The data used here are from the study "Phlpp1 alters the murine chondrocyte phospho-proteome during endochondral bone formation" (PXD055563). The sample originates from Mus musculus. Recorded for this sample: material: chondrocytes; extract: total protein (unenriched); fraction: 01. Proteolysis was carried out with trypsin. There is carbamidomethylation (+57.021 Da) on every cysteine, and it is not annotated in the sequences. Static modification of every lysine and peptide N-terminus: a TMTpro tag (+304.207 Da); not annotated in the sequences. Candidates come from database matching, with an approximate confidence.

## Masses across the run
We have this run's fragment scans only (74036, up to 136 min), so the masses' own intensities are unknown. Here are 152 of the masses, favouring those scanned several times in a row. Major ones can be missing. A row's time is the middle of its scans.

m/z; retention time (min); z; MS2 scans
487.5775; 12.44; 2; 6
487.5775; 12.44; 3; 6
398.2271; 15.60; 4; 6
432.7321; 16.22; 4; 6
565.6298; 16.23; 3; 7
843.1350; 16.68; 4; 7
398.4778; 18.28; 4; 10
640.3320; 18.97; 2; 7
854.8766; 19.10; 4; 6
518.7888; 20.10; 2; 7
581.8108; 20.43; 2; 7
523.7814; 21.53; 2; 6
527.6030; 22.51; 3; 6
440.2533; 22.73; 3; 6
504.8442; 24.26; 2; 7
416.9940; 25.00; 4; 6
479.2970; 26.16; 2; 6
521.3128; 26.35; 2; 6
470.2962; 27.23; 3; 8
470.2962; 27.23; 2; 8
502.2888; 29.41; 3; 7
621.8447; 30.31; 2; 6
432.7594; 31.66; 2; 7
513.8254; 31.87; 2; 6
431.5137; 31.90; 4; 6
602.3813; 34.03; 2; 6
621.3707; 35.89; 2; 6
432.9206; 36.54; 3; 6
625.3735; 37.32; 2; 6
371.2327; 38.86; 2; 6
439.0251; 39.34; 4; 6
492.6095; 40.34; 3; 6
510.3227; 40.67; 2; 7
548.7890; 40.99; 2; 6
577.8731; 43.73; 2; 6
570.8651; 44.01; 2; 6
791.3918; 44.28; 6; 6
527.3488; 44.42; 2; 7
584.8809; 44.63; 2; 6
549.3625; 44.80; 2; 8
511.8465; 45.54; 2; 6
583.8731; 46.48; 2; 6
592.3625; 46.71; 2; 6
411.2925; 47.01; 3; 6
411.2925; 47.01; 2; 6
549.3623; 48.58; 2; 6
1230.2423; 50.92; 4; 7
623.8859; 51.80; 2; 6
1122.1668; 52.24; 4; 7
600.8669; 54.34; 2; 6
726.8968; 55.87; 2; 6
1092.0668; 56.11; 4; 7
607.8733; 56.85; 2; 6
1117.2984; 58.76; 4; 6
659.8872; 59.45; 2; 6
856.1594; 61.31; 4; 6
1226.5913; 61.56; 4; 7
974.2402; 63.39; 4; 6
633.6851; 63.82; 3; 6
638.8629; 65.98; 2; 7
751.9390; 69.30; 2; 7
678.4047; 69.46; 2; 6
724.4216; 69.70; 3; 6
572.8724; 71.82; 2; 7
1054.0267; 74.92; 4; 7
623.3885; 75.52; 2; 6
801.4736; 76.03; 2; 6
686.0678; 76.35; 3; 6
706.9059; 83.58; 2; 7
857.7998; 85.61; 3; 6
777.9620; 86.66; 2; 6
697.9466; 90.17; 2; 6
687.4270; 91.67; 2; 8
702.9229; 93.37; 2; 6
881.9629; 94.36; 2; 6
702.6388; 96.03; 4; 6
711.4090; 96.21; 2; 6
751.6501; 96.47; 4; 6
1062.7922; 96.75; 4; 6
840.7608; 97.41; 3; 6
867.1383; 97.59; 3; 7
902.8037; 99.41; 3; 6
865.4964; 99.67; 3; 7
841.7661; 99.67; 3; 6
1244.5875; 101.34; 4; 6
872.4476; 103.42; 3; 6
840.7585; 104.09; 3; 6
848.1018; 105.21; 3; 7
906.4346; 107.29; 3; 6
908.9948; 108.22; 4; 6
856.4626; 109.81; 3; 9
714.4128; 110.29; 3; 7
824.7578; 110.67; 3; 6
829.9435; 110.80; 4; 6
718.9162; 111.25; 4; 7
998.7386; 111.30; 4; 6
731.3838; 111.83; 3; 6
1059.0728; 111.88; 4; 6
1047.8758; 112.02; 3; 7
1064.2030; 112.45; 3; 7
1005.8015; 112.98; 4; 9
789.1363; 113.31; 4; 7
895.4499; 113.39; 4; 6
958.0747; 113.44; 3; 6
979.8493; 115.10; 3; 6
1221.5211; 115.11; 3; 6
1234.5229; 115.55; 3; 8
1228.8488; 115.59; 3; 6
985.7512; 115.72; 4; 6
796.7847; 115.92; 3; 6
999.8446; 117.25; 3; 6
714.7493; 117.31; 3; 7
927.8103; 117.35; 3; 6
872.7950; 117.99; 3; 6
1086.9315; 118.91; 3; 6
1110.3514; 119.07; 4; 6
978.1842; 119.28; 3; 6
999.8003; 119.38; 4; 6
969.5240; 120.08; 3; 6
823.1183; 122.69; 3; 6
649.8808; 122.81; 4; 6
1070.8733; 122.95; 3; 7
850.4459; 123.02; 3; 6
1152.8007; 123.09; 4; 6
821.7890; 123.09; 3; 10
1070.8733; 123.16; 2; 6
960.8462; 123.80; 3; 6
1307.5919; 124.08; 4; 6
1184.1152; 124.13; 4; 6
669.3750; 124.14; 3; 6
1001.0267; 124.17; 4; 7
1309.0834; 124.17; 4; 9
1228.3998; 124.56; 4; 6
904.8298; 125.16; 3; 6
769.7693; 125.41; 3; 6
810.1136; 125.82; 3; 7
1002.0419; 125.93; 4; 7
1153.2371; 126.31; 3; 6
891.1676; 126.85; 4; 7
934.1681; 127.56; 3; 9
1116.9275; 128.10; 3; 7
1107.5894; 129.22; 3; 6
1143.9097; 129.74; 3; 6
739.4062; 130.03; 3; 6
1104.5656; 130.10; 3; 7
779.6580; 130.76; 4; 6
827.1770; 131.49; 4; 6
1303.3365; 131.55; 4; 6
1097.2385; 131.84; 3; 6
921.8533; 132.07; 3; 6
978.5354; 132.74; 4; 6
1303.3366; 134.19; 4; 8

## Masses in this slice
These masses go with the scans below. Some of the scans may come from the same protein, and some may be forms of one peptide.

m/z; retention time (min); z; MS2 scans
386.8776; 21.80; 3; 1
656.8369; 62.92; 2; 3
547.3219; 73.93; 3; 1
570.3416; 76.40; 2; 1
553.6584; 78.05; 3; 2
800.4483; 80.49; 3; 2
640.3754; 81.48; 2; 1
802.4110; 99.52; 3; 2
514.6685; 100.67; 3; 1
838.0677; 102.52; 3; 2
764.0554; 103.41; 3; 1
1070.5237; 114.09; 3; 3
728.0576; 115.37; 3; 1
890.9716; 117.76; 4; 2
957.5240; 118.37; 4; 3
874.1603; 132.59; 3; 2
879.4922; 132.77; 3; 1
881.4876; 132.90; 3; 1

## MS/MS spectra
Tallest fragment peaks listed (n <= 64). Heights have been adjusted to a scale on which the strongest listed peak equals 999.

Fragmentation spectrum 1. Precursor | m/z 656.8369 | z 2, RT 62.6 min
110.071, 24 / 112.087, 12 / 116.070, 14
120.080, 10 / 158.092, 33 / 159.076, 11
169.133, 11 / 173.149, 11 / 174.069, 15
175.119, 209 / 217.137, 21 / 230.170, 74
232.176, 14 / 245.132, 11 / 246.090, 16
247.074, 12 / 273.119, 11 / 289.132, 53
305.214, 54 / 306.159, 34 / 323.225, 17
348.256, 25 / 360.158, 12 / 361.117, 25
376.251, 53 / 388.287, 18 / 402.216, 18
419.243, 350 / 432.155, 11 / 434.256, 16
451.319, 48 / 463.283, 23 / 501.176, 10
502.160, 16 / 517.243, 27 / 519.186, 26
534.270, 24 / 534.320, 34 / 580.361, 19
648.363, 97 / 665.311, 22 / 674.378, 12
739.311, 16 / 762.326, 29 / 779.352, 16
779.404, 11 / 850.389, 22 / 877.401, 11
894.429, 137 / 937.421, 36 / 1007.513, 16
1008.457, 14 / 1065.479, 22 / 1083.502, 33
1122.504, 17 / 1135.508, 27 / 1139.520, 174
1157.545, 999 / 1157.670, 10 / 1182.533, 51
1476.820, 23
Interpretation: ASANMDLMR
Certainty: firm, 99%
From: Cytosol aminopeptidase (Lap3, Q9CPY7)
Peak labels: 175.119 = y1+ | 306.159 = y2+ | 419.243 = y3+ | 534.270 = y4+ | 665.311 = y5+ | 779.352 = y6+ | 850.389 = y7+ | 937.421 = y8+ | 376.251 = b1+ | 463.283 = b2+ | 534.320 = b3+ | 648.363 = b4+ | 779.404 = b5+ | 894.429 = b6+ | 1007.513 = b7+ | 158.092 = y1-NH3+ | 289.132 = y2-NH3+ | 402.216 = y3-NH3+ | 517.243 = y4-NH3+ | 762.326 = y6-NH3+ | 877.401 = b6-NH3+ | 348.256 = a1+ | 273.119 = internal-SAN | 360.158 = internal-MDL | 361.117 = internal-NMD | 432.155 = internal-ANMD | 112.087 = imm R-NH3 | 305.214 = whole tag

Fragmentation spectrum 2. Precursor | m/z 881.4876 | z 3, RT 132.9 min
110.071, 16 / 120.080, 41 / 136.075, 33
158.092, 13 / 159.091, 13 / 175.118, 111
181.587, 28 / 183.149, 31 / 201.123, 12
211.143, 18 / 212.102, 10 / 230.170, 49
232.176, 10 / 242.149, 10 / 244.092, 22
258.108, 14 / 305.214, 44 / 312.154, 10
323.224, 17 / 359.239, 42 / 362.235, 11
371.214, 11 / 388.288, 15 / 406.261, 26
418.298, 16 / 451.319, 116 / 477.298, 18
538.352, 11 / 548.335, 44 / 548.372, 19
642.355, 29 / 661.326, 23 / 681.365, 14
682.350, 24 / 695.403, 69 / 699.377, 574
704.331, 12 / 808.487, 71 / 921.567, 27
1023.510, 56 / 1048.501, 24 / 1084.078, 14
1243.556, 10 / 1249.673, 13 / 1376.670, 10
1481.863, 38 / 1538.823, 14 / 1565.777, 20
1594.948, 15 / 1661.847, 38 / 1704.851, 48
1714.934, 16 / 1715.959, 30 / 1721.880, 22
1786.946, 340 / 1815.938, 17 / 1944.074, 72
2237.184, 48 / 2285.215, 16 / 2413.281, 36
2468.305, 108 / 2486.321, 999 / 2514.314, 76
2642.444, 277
Interpretation: no reliable match

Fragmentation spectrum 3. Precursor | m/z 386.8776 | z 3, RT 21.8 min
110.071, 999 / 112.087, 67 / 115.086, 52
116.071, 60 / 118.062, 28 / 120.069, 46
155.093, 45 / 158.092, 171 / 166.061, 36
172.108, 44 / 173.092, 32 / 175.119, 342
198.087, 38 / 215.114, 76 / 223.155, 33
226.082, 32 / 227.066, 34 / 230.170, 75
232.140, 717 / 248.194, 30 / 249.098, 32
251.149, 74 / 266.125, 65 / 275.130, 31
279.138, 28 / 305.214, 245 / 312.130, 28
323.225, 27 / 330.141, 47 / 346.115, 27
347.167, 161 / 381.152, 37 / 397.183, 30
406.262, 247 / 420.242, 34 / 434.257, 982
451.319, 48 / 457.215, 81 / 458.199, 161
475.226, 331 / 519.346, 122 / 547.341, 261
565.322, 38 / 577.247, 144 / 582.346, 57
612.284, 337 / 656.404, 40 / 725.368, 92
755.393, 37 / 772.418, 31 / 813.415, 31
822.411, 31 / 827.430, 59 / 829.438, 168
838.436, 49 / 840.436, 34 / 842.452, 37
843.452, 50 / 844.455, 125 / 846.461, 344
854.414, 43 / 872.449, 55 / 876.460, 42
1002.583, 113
Interpretation: ELHQDGR
Certainty: firm, 99%
From: Lysosomal alpha-glucosidase (Gaa, P70699)
Peak labels: 175.119 = y1+ | 232.140 = y2+ | 347.167 = y3+ | 475.226 = y4+ | 612.284 = y5+ | 725.368 = y6+ | 434.257 = b1+ | 547.341 = b2+ | 158.092 = y1-NH3+ | 215.114 = y2-NH3+ | 330.141 = y3-NH3+ | 457.215 = y4-H2O+ | 458.199 = y4-NH3+ | 406.262 = a1+ | 519.346 = a2+ | 656.404 = a3+ | 223.155 = internal-LH-CO | 251.149 = internal-LH | 266.125 = internal-HQ | 381.152 = internal-HQD | 110.071 = imm H | 112.087 = imm R-NH3 | 305.214 = whole tag

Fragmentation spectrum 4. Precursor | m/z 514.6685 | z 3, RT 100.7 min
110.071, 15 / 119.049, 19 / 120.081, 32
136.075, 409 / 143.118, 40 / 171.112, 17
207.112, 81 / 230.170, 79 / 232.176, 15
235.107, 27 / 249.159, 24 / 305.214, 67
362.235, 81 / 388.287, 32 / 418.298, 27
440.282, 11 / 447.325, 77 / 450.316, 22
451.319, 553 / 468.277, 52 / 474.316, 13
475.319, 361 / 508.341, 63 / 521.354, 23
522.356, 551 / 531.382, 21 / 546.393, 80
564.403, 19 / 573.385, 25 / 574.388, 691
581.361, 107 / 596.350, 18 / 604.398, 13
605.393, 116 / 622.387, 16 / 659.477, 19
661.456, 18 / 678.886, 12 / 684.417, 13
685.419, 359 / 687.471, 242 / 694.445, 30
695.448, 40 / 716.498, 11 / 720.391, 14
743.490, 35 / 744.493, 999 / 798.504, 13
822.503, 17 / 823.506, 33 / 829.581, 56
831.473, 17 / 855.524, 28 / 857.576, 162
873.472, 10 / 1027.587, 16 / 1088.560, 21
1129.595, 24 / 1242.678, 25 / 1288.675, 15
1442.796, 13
Interpretation: GLVLGIYAK
Certainty: firm, 99%
From: Cytosol aminopeptidase (Lap3, Q9CPY7)
Peak labels: 451.319 = y1+ | 522.356 = y2+ | 685.419 = y3+ | 798.504 = y4+ | 855.524 = y5+ | 362.235 = b1+ | 475.319 = b2+ | 574.388 = b3+ | 687.471 = b4+ | 744.493 = b5+ | 857.576 = b6+ | 447.325 = a2+ | 546.393 = a3+ | 659.477 = a4+ | 716.498 = a5+ | 829.581 = a6+ | 143.118 = internal-LG-CO | 171.112 = internal-LG | 207.112 = internal-YA-CO | 235.107 = internal-YA | 136.075 = imm Y | 305.214 = whole tag

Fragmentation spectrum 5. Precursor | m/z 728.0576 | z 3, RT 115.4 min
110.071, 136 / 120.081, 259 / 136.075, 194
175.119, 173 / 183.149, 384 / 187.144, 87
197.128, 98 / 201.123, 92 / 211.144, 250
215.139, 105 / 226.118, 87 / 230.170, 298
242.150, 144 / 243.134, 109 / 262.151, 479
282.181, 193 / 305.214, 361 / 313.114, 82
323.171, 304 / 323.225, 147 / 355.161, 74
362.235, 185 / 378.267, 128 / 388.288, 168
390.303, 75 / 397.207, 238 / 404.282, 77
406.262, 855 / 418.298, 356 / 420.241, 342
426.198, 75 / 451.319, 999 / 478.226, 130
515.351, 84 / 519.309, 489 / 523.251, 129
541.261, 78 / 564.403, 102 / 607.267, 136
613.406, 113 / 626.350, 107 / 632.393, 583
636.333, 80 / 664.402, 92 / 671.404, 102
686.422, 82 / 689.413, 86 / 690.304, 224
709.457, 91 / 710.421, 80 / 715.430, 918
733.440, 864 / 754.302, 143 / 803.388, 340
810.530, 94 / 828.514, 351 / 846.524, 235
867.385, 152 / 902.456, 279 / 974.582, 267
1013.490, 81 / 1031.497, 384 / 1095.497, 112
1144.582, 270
Interpretation: DVLTLQLEVLM(+15.99)ETDSR
Certainty: firm, 99%
From: Lysosomal alpha-glucosidase (Gaa, P70699)
Peak labels: 175.119 = y1+ | 262.151 = y2+ | 478.226 = y4+ | 607.267 = y5+ | 754.302 = y6+ | 867.385 = y7+ | 1095.497 = y9+ | 420.241 = b1+ | 519.309 = b2+ | 632.393 = b3+ | 733.440 = b4+ | 846.524 = b5+ | 974.582 = b6+ | 690.304 = y6-CH4SO+ | 803.388 = y7-CH4SO+ | 902.456 = y8-CH4SO+ | 1031.497 = y9-CH4SO+ | 1144.582 = y10-CH4SO+ | 715.430 = b4-H2O+ | 828.514 = b5-H2O+ | 305.214 = whole tag

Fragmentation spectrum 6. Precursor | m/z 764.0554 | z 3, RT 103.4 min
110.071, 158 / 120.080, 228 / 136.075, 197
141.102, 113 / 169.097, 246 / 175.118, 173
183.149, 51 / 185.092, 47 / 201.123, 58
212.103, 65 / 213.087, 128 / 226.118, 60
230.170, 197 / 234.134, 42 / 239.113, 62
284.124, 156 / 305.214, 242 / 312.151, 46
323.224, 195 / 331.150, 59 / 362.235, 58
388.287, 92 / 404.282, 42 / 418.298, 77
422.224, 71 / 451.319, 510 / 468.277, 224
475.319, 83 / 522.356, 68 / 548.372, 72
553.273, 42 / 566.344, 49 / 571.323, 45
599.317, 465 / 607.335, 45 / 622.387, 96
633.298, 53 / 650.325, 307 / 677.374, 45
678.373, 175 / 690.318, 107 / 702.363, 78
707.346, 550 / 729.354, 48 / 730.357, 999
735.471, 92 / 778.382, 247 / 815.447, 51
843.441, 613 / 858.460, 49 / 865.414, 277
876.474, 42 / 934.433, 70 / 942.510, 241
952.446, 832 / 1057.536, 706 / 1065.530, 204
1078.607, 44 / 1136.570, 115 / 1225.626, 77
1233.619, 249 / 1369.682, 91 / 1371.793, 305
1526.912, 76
Interpretation: YMMIVDPAISSAGPAGSYR
Certainty: firm, 99%
From: Lysosomal alpha-glucosidase (Gaa, P70699)
Peak labels: 175.118 = y1+ | 553.273 = y5+ | 650.325 = y6+ | 707.346 = y7+ | 778.382 = y8+ | 865.414 = y9+ | 952.446 = y10+ | 1065.530 = y11+ | 1136.570 = y12+ | 1233.619 = y13+ | 468.277 = b1+ | 599.317 = b2+ | 730.357 = b3+ | 843.441 = b4+ | 942.510 = b5+ | 1057.536 = b6+ | 1225.626 = b8+ | 633.298 = y6-NH3+ | 690.318 = y7-NH3+ | 934.433 = y10-H2O+ | 571.323 = a2+ | 702.363 = a3+ | 815.447 = a4+ | 141.102 = internal-PA-CO | 169.097 = internal-PA | 185.092 = internal-DP-CO | 201.123 = internal-IS | 213.087 = internal-DP | 226.118 = internal-AGP | 284.124 = internal-DPA | 136.075 = imm Y | 305.214 = whole tag

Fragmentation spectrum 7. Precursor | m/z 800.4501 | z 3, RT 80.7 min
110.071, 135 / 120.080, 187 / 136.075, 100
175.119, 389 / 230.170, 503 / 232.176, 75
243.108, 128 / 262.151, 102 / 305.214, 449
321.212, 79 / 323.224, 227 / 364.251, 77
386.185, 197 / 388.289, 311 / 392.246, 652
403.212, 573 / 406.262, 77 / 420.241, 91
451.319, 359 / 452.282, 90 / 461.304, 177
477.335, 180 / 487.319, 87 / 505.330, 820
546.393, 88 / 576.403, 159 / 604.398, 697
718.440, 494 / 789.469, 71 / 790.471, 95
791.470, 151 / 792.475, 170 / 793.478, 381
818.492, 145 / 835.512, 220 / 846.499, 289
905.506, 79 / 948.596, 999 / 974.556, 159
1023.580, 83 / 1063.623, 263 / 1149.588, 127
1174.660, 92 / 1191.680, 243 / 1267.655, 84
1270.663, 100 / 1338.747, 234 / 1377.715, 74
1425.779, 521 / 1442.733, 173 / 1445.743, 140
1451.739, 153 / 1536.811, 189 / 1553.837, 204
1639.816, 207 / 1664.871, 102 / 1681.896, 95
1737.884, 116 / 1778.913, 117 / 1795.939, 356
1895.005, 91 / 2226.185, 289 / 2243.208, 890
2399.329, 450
Interpretation: SLVNQQSFQDIKPMR
Certainty: firm, 99%
From: Ras-related protein Rap-2b (Rap2b, P61226) (or a close relative)
Peak labels: 175.119 = y1+ | 403.212 = y3+ | 835.512 = y4+ | 948.596 = y5+ | 1063.623 = y6+ | 1191.680 = y7+ | 1338.747 = y8+ | 1425.779 = y9+ | 1553.837 = y10+ | 1681.896 = y11+ | 1795.939 = y12+ | 1895.005 = y13+ | 392.246 = b1+ | 505.330 = b2+ | 604.398 = b3+ | 718.440 = b4+ | 846.499 = b5+ | 974.556 = b6+ | 1451.739 = b10+ | 386.185 = y3-NH3+ | 818.492 = y4-NH3+ | 1174.660 = y7-NH3+ | 1536.811 = y10-NH3+ | 1664.871 = y11-NH3+ | 1778.913 = y12-NH3+ | 487.319 = b2-H2O+ | 364.251 = a1+ | 477.335 = a2+ | 576.403 = a3+ | 2399.329 = prec+ | 243.108 = internal-NQ | 546.393 = internal-IK | 120.080 = imm F | 305.214 = whole tag

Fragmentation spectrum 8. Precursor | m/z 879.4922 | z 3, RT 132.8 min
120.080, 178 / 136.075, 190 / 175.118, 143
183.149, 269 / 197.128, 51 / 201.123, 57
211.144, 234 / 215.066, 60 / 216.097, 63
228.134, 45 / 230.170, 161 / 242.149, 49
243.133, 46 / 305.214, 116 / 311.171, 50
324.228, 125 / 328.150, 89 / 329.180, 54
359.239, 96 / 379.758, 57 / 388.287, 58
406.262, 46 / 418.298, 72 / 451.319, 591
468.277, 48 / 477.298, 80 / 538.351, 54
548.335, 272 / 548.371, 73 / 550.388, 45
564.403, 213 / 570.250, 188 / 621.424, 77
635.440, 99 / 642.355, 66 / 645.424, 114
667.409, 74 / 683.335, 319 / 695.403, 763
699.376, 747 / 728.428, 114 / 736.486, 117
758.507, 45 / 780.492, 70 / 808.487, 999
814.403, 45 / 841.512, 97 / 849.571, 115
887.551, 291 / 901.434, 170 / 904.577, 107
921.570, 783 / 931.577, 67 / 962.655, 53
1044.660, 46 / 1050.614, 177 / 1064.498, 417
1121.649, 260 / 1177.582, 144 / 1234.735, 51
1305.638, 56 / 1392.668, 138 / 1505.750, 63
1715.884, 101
Interpretation: unassigned

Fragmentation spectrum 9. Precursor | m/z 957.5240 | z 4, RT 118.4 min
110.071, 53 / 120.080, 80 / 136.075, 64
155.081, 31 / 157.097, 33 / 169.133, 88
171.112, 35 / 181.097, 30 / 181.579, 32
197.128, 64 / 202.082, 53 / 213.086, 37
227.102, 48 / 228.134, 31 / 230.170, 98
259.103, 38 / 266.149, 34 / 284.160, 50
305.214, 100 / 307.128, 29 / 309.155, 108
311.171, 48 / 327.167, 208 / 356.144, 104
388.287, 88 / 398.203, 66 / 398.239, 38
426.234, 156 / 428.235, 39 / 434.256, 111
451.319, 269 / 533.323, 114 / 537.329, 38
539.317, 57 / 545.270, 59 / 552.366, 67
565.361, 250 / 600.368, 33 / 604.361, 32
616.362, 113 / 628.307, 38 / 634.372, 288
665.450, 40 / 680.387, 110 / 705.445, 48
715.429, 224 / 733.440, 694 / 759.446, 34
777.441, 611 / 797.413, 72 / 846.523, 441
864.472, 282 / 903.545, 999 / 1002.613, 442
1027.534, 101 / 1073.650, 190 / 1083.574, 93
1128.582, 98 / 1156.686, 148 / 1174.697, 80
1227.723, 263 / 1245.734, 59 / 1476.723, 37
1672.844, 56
Interpretation: EVTVLGVATAPTQVLSNGIPVSNFTYSPDNK
Certainty: firm, 99%
From: Lysosomal alpha-glucosidase (Gaa, P70699)
Peak labels: 451.319 = y1+ | 565.361 = y2+ | 680.387 = y3+ | 777.441 = y4+ | 864.472 = y5+ | 1027.534 = y6+ | 1128.582 = y7+ | 1476.723 = y10+ | 1672.844 = y12+ | 434.256 = b1+ | 533.323 = b2+ | 634.372 = b3+ | 733.440 = b4+ | 846.523 = b5+ | 903.545 = b6+ | 1002.613 = b7+ | 1073.650 = b8+ | 1174.697 = b9+ | 1245.734 = b10+ | 616.362 = b3-H2O+ | 715.429 = b4-H2O+ | 1156.686 = b9-H2O+ | 1227.723 = b10-H2O+ | 705.445 = a4+ | 157.097 = internal-GV | 169.133 = internal-PV-CO | 171.112 = internal-LG | 197.128 = internal-PV | 202.082 = internal-SN | 213.086 = internal-PD | 228.134 = internal-QV | 259.103 = internal-SNG | 266.149 = internal-PVS-H2O | 284.160 = internal-PVS | 309.155 = internal-PTQ-H2O | 327.167 = internal-PTQ | 398.203 = internal-APTQ | 426.234 = internal-PTQV | 539.317 = internal-PTQVL | 545.270 = internal-PVSNF | 120.080 = imm F | 136.075 = imm Y | 305.214 = whole tag

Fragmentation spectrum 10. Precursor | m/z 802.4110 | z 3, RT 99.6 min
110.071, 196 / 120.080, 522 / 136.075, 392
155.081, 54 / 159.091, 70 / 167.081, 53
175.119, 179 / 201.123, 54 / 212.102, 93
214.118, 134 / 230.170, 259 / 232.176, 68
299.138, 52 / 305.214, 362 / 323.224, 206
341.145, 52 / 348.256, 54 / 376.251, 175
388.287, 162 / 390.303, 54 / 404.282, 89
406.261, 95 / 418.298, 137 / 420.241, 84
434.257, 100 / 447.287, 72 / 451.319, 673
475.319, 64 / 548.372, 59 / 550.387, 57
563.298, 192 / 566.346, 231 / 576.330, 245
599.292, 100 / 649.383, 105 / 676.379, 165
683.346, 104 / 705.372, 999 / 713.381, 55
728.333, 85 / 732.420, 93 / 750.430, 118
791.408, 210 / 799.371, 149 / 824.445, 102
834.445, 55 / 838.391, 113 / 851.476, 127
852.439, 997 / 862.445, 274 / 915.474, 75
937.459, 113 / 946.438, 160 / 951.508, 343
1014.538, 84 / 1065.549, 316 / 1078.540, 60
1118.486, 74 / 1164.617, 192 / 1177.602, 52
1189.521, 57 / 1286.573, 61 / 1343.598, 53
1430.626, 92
Interpretation: AAEEFVNVYYTTM(+15.99)DK
Certainty: firm, 99%
From: NTF2-related export protein 1 (Nxt1, Q9QZV9)
Peak labels: 451.319 = y1+ | 566.346 = y2+ | 713.381 = y3+ | 915.474 = y5+ | 1078.540 = y6+ | 376.251 = b1+ | 447.287 = b2+ | 576.330 = b3+ | 705.372 = b4+ | 852.439 = b5+ | 951.508 = b6+ | 1065.549 = b7+ | 1164.617 = b8+ | 649.383 = y3-CH4SO+ | 750.430 = y4-CH4SO+ | 851.476 = y5-CH4SO+ | 1014.538 = y6-CH4SO+ | 1177.602 = y7-CH4SO+ | 348.256 = a1+ | 824.445 = a5+ | 214.118 = internal-VN | 120.080 = imm F | 136.075 = imm Y | 305.214 = whole tag

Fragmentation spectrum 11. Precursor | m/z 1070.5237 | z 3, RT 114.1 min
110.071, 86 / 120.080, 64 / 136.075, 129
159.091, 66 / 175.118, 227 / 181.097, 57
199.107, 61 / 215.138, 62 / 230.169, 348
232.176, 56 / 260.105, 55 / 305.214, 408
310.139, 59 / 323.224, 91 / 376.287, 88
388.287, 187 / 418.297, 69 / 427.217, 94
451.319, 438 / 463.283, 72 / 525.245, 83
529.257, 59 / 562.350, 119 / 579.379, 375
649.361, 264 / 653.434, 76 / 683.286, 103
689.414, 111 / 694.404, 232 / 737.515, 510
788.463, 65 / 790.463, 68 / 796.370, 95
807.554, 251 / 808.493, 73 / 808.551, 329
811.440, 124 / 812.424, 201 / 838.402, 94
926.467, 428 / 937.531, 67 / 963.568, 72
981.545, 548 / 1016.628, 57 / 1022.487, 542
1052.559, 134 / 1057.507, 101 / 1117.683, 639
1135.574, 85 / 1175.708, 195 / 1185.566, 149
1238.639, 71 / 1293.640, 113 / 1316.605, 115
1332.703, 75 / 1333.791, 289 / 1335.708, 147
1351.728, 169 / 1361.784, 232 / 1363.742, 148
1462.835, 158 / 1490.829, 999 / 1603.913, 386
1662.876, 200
Interpretation: GTWYNMQMVSVDSLGTLPSPSSASSFR
Certainty: good, 90%
From: Lysosomal alpha-glucosidase (Gaa, P70699)
Peak labels: 175.118 = y1+ | 838.402 = y8+ | 1022.487 = y10+ | 1135.574 = y11+ | 1293.640 = y13+ | 463.283 = b2+ | 649.361 = b3+ | 812.424 = b4+ | 926.467 = b5+ | 1057.507 = b6+ | 1185.566 = b7+ | 1316.605 = b8+ | 120.080 = imm F | 136.075 = imm Y | 159.091 = imm W | 305.214 = whole tag

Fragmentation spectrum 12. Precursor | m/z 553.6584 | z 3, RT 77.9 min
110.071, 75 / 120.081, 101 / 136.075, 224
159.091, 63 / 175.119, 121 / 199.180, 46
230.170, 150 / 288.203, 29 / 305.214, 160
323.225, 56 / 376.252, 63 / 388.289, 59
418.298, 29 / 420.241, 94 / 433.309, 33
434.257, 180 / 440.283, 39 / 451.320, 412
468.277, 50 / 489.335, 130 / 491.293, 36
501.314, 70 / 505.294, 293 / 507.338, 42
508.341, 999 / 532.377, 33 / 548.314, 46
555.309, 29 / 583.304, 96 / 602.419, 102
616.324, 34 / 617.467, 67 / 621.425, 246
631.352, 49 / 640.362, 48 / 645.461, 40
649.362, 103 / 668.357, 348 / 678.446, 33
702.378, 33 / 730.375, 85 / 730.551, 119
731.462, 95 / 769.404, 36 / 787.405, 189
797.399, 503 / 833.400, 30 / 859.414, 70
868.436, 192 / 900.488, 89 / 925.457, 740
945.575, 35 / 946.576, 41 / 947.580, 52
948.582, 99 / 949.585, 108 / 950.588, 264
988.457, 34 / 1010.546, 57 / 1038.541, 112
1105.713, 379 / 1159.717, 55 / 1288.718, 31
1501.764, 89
Interpretation: EAYEAGLIGK
Certainty: firm, 99%
From: NADH dehydrogenase [ubiquinone] flavoprotein 1, mitochondrial (Ndufv1, Q91YT0)
Peak labels: 451.320 = y1+ | 508.341 = y2+ | 621.425 = y3+ | 434.257 = b1+ | 505.294 = b2+ | 668.357 = b3+ | 797.399 = b4+ | 868.436 = b5+ | 925.457 = b6+ | 1038.541 = b7+ | 433.309 = y1-H2O+ | 640.362 = a3+ | 769.404 = a4+ | 1010.546 = a7+ | 136.075 = imm Y | 305.214 = whole tag

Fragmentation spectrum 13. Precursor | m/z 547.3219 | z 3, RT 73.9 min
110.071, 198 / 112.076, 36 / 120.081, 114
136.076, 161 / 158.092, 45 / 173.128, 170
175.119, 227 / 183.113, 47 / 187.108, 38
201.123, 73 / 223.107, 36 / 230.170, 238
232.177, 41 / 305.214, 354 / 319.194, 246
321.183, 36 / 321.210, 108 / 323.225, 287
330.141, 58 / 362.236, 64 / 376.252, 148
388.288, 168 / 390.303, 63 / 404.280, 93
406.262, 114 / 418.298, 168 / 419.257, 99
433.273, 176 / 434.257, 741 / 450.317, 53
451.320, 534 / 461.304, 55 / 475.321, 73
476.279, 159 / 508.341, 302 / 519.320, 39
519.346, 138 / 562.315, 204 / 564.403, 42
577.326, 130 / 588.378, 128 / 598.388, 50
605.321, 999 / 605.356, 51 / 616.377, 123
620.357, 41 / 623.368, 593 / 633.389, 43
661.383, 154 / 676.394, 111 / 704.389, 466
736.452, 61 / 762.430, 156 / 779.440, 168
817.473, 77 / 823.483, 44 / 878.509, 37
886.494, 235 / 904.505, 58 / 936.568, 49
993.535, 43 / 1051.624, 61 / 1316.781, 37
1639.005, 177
Interpretation: GNEVLSIN(+0.98)GK
Certainty: firm, 99%
From: Pro-interleukin-16 (Il16, O54824)
Peak labels: 451.320 = y1+ | 508.341 = y2+ | 623.368 = y3+ | 736.452 = y4+ | 823.483 = y5+ | 936.568 = y6+ | 362.236 = b1+ | 476.279 = b2+ | 605.321 = b3+ | 704.389 = b4+ | 817.473 = b5+ | 904.505 = b6+ | 605.356 = y3-H2O+ | 886.494 = b6-H2O+ | 577.326 = a3+ | 676.394 = a4+ | 305.214 = whole tag

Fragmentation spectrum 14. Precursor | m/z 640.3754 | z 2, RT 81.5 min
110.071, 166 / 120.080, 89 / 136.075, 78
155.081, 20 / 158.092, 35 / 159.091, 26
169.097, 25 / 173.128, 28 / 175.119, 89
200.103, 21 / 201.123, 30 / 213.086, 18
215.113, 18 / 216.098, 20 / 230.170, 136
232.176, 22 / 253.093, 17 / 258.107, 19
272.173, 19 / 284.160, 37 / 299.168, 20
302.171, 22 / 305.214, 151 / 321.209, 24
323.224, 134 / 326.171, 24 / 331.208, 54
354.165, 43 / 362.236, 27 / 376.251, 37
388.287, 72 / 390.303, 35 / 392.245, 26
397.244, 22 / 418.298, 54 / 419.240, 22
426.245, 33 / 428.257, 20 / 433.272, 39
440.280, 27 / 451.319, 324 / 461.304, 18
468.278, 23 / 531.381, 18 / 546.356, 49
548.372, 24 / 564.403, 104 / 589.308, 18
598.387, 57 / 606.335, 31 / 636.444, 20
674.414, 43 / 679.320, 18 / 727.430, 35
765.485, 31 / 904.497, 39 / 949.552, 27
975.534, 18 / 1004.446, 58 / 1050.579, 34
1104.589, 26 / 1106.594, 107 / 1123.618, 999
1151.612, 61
Interpretation: AGLQFQVGR
Certainty: tentative, 40%
Peak labels: 175.119 = y1+ | 331.208 = y3+ | 606.335 = y5+ | 904.497 = y8+ | 376.251 = b1+ | 433.272 = b2+ | 546.356 = b3+ | 674.414 = b4+ | 158.092 = y1-NH3+ | 215.113 = y2-NH3+ | 589.308 = y5-NH3+ | 120.080 = imm F | 305.214 = whole tag

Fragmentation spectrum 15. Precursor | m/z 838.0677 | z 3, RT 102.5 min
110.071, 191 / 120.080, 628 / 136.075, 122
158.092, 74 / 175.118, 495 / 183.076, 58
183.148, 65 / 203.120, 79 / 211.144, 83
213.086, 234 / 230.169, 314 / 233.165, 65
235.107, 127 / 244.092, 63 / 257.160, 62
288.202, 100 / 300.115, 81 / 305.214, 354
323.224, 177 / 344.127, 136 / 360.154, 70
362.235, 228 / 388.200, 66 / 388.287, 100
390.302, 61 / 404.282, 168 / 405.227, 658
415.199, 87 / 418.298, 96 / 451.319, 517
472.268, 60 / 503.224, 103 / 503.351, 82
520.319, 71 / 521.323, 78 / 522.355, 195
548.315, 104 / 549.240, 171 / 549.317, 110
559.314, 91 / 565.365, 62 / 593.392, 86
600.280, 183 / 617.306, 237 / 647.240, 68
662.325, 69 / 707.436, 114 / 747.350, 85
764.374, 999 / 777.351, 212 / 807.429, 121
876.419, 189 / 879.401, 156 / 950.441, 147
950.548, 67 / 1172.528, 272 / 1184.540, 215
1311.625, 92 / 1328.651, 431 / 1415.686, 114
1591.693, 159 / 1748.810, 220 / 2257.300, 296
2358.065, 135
Interpretation: RDFTFNQDSFADFPDMVR
Certainty: good, 90%
From: Lysosomal alpha-glucosidase (Gaa, P70699)
Peak labels: 175.118 = y1+ | 405.227 = y3+ | 617.306 = y5+ | 764.374 = y6+ | 879.401 = y7+ | 950.441 = y8+ | 1184.540 = y10+ | 1328.651 = b8+ | 1415.686 = b9+ | 1748.810 = b12+ | 158.092 = y1-NH3+ | 257.160 = y2-NH3+ | 388.200 = y3-NH3+ | 503.224 = y4-NH3+ | 600.280 = y5-NH3+ | 747.350 = y6-NH3+ | 559.314 = b2-NH3+ | 807.429 = b4-NH3+ | 1311.625 = b8-NH3+ | 213.086 = internal-PD | 235.107 = internal-SF | 244.092 = internal-QD | 344.127 = internal-PDM | 360.154 = internal-DFP | 120.080 = imm F | 305.214 = whole tag

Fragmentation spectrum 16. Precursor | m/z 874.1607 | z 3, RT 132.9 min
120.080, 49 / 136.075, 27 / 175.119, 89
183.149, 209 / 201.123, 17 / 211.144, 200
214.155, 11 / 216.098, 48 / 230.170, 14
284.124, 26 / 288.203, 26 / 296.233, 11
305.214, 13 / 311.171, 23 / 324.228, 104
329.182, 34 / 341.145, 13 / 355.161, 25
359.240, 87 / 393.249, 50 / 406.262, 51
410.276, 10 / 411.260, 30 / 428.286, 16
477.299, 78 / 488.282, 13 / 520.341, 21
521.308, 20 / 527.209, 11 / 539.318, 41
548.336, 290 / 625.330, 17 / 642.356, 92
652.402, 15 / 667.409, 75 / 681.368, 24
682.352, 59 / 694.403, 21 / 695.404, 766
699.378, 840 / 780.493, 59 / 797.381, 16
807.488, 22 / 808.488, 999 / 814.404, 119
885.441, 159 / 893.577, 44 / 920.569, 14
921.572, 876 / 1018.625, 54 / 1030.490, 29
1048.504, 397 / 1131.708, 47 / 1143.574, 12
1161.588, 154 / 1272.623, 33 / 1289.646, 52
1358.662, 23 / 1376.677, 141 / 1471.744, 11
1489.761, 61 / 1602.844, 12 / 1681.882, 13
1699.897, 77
Interpretation: TAAFLLPILSQIYADGPGEALR
Certainty: firm, 99%
From: ATP-dependent RNA helicase DDX3X (Ddx3x, Q62167)
Peak labels: 175.119 = y1+ | 288.203 = y2+ | 359.240 = y3+ | 488.282 = y4+ | 642.356 = y6+ | 699.378 = y7+ | 814.404 = y8+ | 885.441 = y9+ | 1048.504 = y10+ | 1161.588 = y11+ | 1289.646 = y12+ | 1376.677 = y13+ | 1489.761 = y14+ | 1602.844 = y15+ | 1699.897 = y16+ | 406.262 = b1+ | 477.299 = b2+ | 548.336 = b3+ | 695.404 = b4+ | 808.488 = b5+ | 921.572 = b6+ | 1018.625 = b7+ | 1131.708 = b8+ | 625.330 = y6-NH3+ | 681.368 = y7-H2O+ | 682.352 = y7-NH3+ | 797.381 = y8-NH3+ | 1030.490 = y10-H2O+ | 1143.574 = y11-H2O+ | 1272.623 = y12-NH3+ | 1358.662 = y13-H2O+ | 1471.744 = y14-H2O+ | 1681.882 = y16-H2O+ | 520.341 = a3+ | 667.409 = a4+ | 780.493 = a5+ | 893.577 = a6+ | 183.149 = internal-LP-CO | 201.123 = internal-LS | 211.144 = internal-LP | 216.098 = internal-SQ | 284.124 = internal-PGE | 311.171 = internal-LSQ-H2O | 324.228 = internal-LLP | 329.182 = internal-LSQ | 341.145 = internal-ADGP | 355.161 = internal-PGEA | 411.260 = internal-PILS | 539.318 = internal-PILSQ | 652.402 = internal-PILSQI | 120.080 = imm F | 136.075 = imm Y | 305.214 = whole tag

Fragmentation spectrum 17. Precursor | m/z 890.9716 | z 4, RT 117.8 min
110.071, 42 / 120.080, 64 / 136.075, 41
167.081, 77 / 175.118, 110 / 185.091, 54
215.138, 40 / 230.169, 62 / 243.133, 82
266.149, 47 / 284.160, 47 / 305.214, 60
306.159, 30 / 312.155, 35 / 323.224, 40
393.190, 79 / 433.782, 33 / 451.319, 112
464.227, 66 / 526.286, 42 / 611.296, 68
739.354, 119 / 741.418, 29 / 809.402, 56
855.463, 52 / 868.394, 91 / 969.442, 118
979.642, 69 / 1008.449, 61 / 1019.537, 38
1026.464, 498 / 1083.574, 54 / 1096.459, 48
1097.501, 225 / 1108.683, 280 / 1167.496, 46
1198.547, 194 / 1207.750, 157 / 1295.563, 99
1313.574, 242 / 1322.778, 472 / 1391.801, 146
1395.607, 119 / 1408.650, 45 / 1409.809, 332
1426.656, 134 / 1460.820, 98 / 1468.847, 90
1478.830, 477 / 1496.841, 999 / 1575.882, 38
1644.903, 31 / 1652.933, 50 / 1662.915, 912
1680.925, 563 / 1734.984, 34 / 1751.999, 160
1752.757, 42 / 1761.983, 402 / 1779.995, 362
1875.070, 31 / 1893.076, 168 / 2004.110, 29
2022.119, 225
Interpretation: KEIEVDSSPSVLEILDTAGTEQFASMR
Certainty: firm, 99%
From: Ras-related protein Rap-2b (Rap2b, P61226) (or a close relative)
Peak labels: 175.118 = y1+ | 306.159 = y2+ | 393.190 = y3+ | 464.227 = y4+ | 611.296 = y5+ | 739.354 = y6+ | 868.394 = y7+ | 969.442 = y8+ | 1026.464 = y9+ | 1097.501 = y10+ | 1198.547 = y11+ | 1313.574 = y12+ | 1426.656 = y13+ | 433.782 = b2++ | 979.642 = b3+ | 1108.683 = b4+ | 1207.750 = b5+ | 1322.778 = b6+ | 1409.809 = b7+ | 1496.841 = b8+ | 1680.925 = b10+ | 1779.995 = b11+ | 1893.076 = b12+ | 2022.119 = b13+ | 1008.449 = y9-H2O+ | 1295.563 = y12-H2O+ | 1408.650 = y13-H2O+ | 1391.801 = b7-H2O+ | 1478.830 = b8-H2O+ | 1575.882 = b9-H2O+ | 1662.915 = b10-H2O+ | 1761.983 = b11-H2O+ | 1875.070 = b12-H2O+ | 2004.110 = b13-H2O+ | 1468.847 = a8+ | 1652.933 = a10+ | 1751.999 = a11+ | 167.081 = internal-SP-H2O | 185.091 = internal-SP | 215.138 = internal-EI-CO | 243.133 = internal-EI | 266.149 = internal-PSV-H2O | 284.160 = internal-PSV | 526.286 = internal-PSVLE | 120.080 = imm F | 305.214 = whole tag

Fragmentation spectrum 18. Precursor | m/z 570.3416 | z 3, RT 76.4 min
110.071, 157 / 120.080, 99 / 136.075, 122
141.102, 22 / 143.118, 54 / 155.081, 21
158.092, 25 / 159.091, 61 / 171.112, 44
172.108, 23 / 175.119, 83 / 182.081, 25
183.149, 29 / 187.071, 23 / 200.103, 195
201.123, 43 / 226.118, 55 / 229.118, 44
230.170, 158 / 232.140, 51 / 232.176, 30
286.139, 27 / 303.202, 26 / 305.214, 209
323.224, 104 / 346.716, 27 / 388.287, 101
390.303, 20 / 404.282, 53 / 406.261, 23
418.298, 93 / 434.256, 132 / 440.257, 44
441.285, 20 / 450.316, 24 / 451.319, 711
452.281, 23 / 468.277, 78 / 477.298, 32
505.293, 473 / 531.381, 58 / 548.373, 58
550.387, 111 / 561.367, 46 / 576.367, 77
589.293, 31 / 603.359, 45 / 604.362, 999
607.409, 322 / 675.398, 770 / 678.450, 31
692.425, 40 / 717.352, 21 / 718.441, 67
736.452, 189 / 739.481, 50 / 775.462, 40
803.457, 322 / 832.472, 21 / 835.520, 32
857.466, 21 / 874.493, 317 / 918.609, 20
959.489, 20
Interpretation: EAVAQAVEGVK
Certainty: firm, 99%
From: Pro-interleukin-16 (Il16, O54824)
Peak labels: 451.319 = y1+ | 550.387 = y2+ | 607.409 = y3+ | 736.452 = y4+ | 835.520 = y5+ | 434.256 = b1+ | 505.293 = b2+ | 604.362 = b3+ | 675.398 = b4+ | 803.457 = b5+ | 874.493 = b6+ | 718.441 = y4-H2O+ | 857.466 = b6-NH3+ | 406.261 = a1+ | 477.298 = a2+ | 576.367 = a3+ | 775.462 = a5+ | 143.118 = internal-AV-CO | 171.112 = internal-AV | 172.108 = internal-AQ-CO | 187.071 = internal-EG | 200.103 = internal-AQ | 201.123 = internal-VE-CO | 229.118 = internal-VE | 286.139 = internal-VEG | 305.214 = whole tag

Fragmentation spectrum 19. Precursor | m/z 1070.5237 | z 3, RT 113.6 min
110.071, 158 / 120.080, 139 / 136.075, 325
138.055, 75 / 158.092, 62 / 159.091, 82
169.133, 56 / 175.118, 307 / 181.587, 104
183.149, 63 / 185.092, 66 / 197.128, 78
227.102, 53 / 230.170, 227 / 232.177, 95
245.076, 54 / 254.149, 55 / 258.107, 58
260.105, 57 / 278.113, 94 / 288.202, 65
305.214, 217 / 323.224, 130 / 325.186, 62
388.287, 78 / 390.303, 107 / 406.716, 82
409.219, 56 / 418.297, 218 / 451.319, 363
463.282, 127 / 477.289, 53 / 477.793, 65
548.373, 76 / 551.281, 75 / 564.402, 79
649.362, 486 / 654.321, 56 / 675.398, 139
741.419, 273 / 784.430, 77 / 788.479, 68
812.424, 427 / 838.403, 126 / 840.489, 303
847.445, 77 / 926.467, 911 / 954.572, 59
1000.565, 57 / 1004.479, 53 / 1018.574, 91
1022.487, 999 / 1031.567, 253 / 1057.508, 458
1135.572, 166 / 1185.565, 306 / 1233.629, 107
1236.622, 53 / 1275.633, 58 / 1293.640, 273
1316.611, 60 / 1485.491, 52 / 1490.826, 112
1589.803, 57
The same precursor as scan 11 and at about the same time. Shared peaks include that scan's b6+, b7+, b8+, y1+, y8+, y10+, y11+ and y13+.
Interpretation: GTWYNMQMVSVDSLGTLPSPSSASSFR
Certainty: firm, 99%
From: Lysosomal alpha-glucosidase (Gaa, P70699)
Peak labels: 175.118 = y1+ | 409.219 = y3+ | 654.321 = y6+ | 838.403 = y8+ | 1022.487 = y10+ | 1135.572 = y11+ | 1236.622 = y12+ | 1293.640 = y13+ | 463.282 = b2+ | 649.362 = b3+ | 812.424 = b4+ | 926.467 = b5+ | 1057.508 = b6+ | 1185.565 = b7+ | 1316.611 = b8+ | 158.092 = y1-NH3+ | 1004.479 = y10-H2O+ | 1275.633 = y13-H2O+ | 784.430 = a4+ | 185.092 = internal-PS | 260.105 = internal-MQ | 278.113 = internal-YN | 120.080 = imm F | 136.075 = imm Y | 159.091 = imm W | 305.214 = whole tag

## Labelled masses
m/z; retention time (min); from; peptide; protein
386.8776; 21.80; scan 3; ELHQDGR; Gaa
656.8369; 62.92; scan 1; ASANMDLMR; Lap3
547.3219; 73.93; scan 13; GNEVLSIN(+0.98)GK; Il16
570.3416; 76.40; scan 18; EAVAQAVEGVK; Il16
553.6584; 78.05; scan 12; EAYEAGLIGK; Ndufv1
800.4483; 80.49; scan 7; SLVNQQSFQDIKPMR; Rap2b (or a close relative)
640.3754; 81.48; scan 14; AGLQFQVGR (only a guess); -
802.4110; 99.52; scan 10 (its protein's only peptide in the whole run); AAEEFVNVYYTTM(+15.99)DK; Nxt1 (rests on one peptide)
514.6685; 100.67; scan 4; GLVLGIYAK; Lap3
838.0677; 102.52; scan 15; RDFTFNQDSFADFPDMVR; Gaa
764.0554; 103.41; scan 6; YMMIVDPAISSAGPAGSYR; Gaa
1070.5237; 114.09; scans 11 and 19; GTWYNMQMVSVDSLGTLPSPSSASSFR; Gaa
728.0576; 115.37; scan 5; DVLTLQLEVLM(+15.99)ETDSR; Gaa
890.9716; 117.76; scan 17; KEIEVDSSPSVLEILDTAGTEQFASMR; Rap2b (or a close relative)
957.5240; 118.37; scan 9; EVTVLGVATAPTQVLSNGIPVSNFTYSPDNK; Gaa
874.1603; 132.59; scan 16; TAAFLLPILSQIYADGPGEALR; Ddx3x
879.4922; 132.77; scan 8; no label; -
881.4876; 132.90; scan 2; no label; -

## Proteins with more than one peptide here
- Scans 1 and 4: 2 peptides of Cytosol aminopeptidase (Lap3, Q9CPY7). These scans cover residues 35-43 and 295-303 of its 519 residues.
- Scans 3, 5, 6, 9, 11, 15 and 19: 6 peptides of Lysosomal alpha-glucosidase (Gaa, P70699). These scans cover residues 163-178, 412-436, 438-456, 770-796 and 904-934 of its 953 residues.
- Scans 7 and 17: 2 peptides of Ras-related protein Rap-2b (Rap2b, P61226). These scans cover residues 42-68 and 83-97 of its 183 residues. Each could also come from a close relative.
- Scans 13 and 18: 2 peptides of Pro-interleukin-16 (Il16, O54824). These scans cover residues 449-459 and 1152-1161 of its 1322 residues.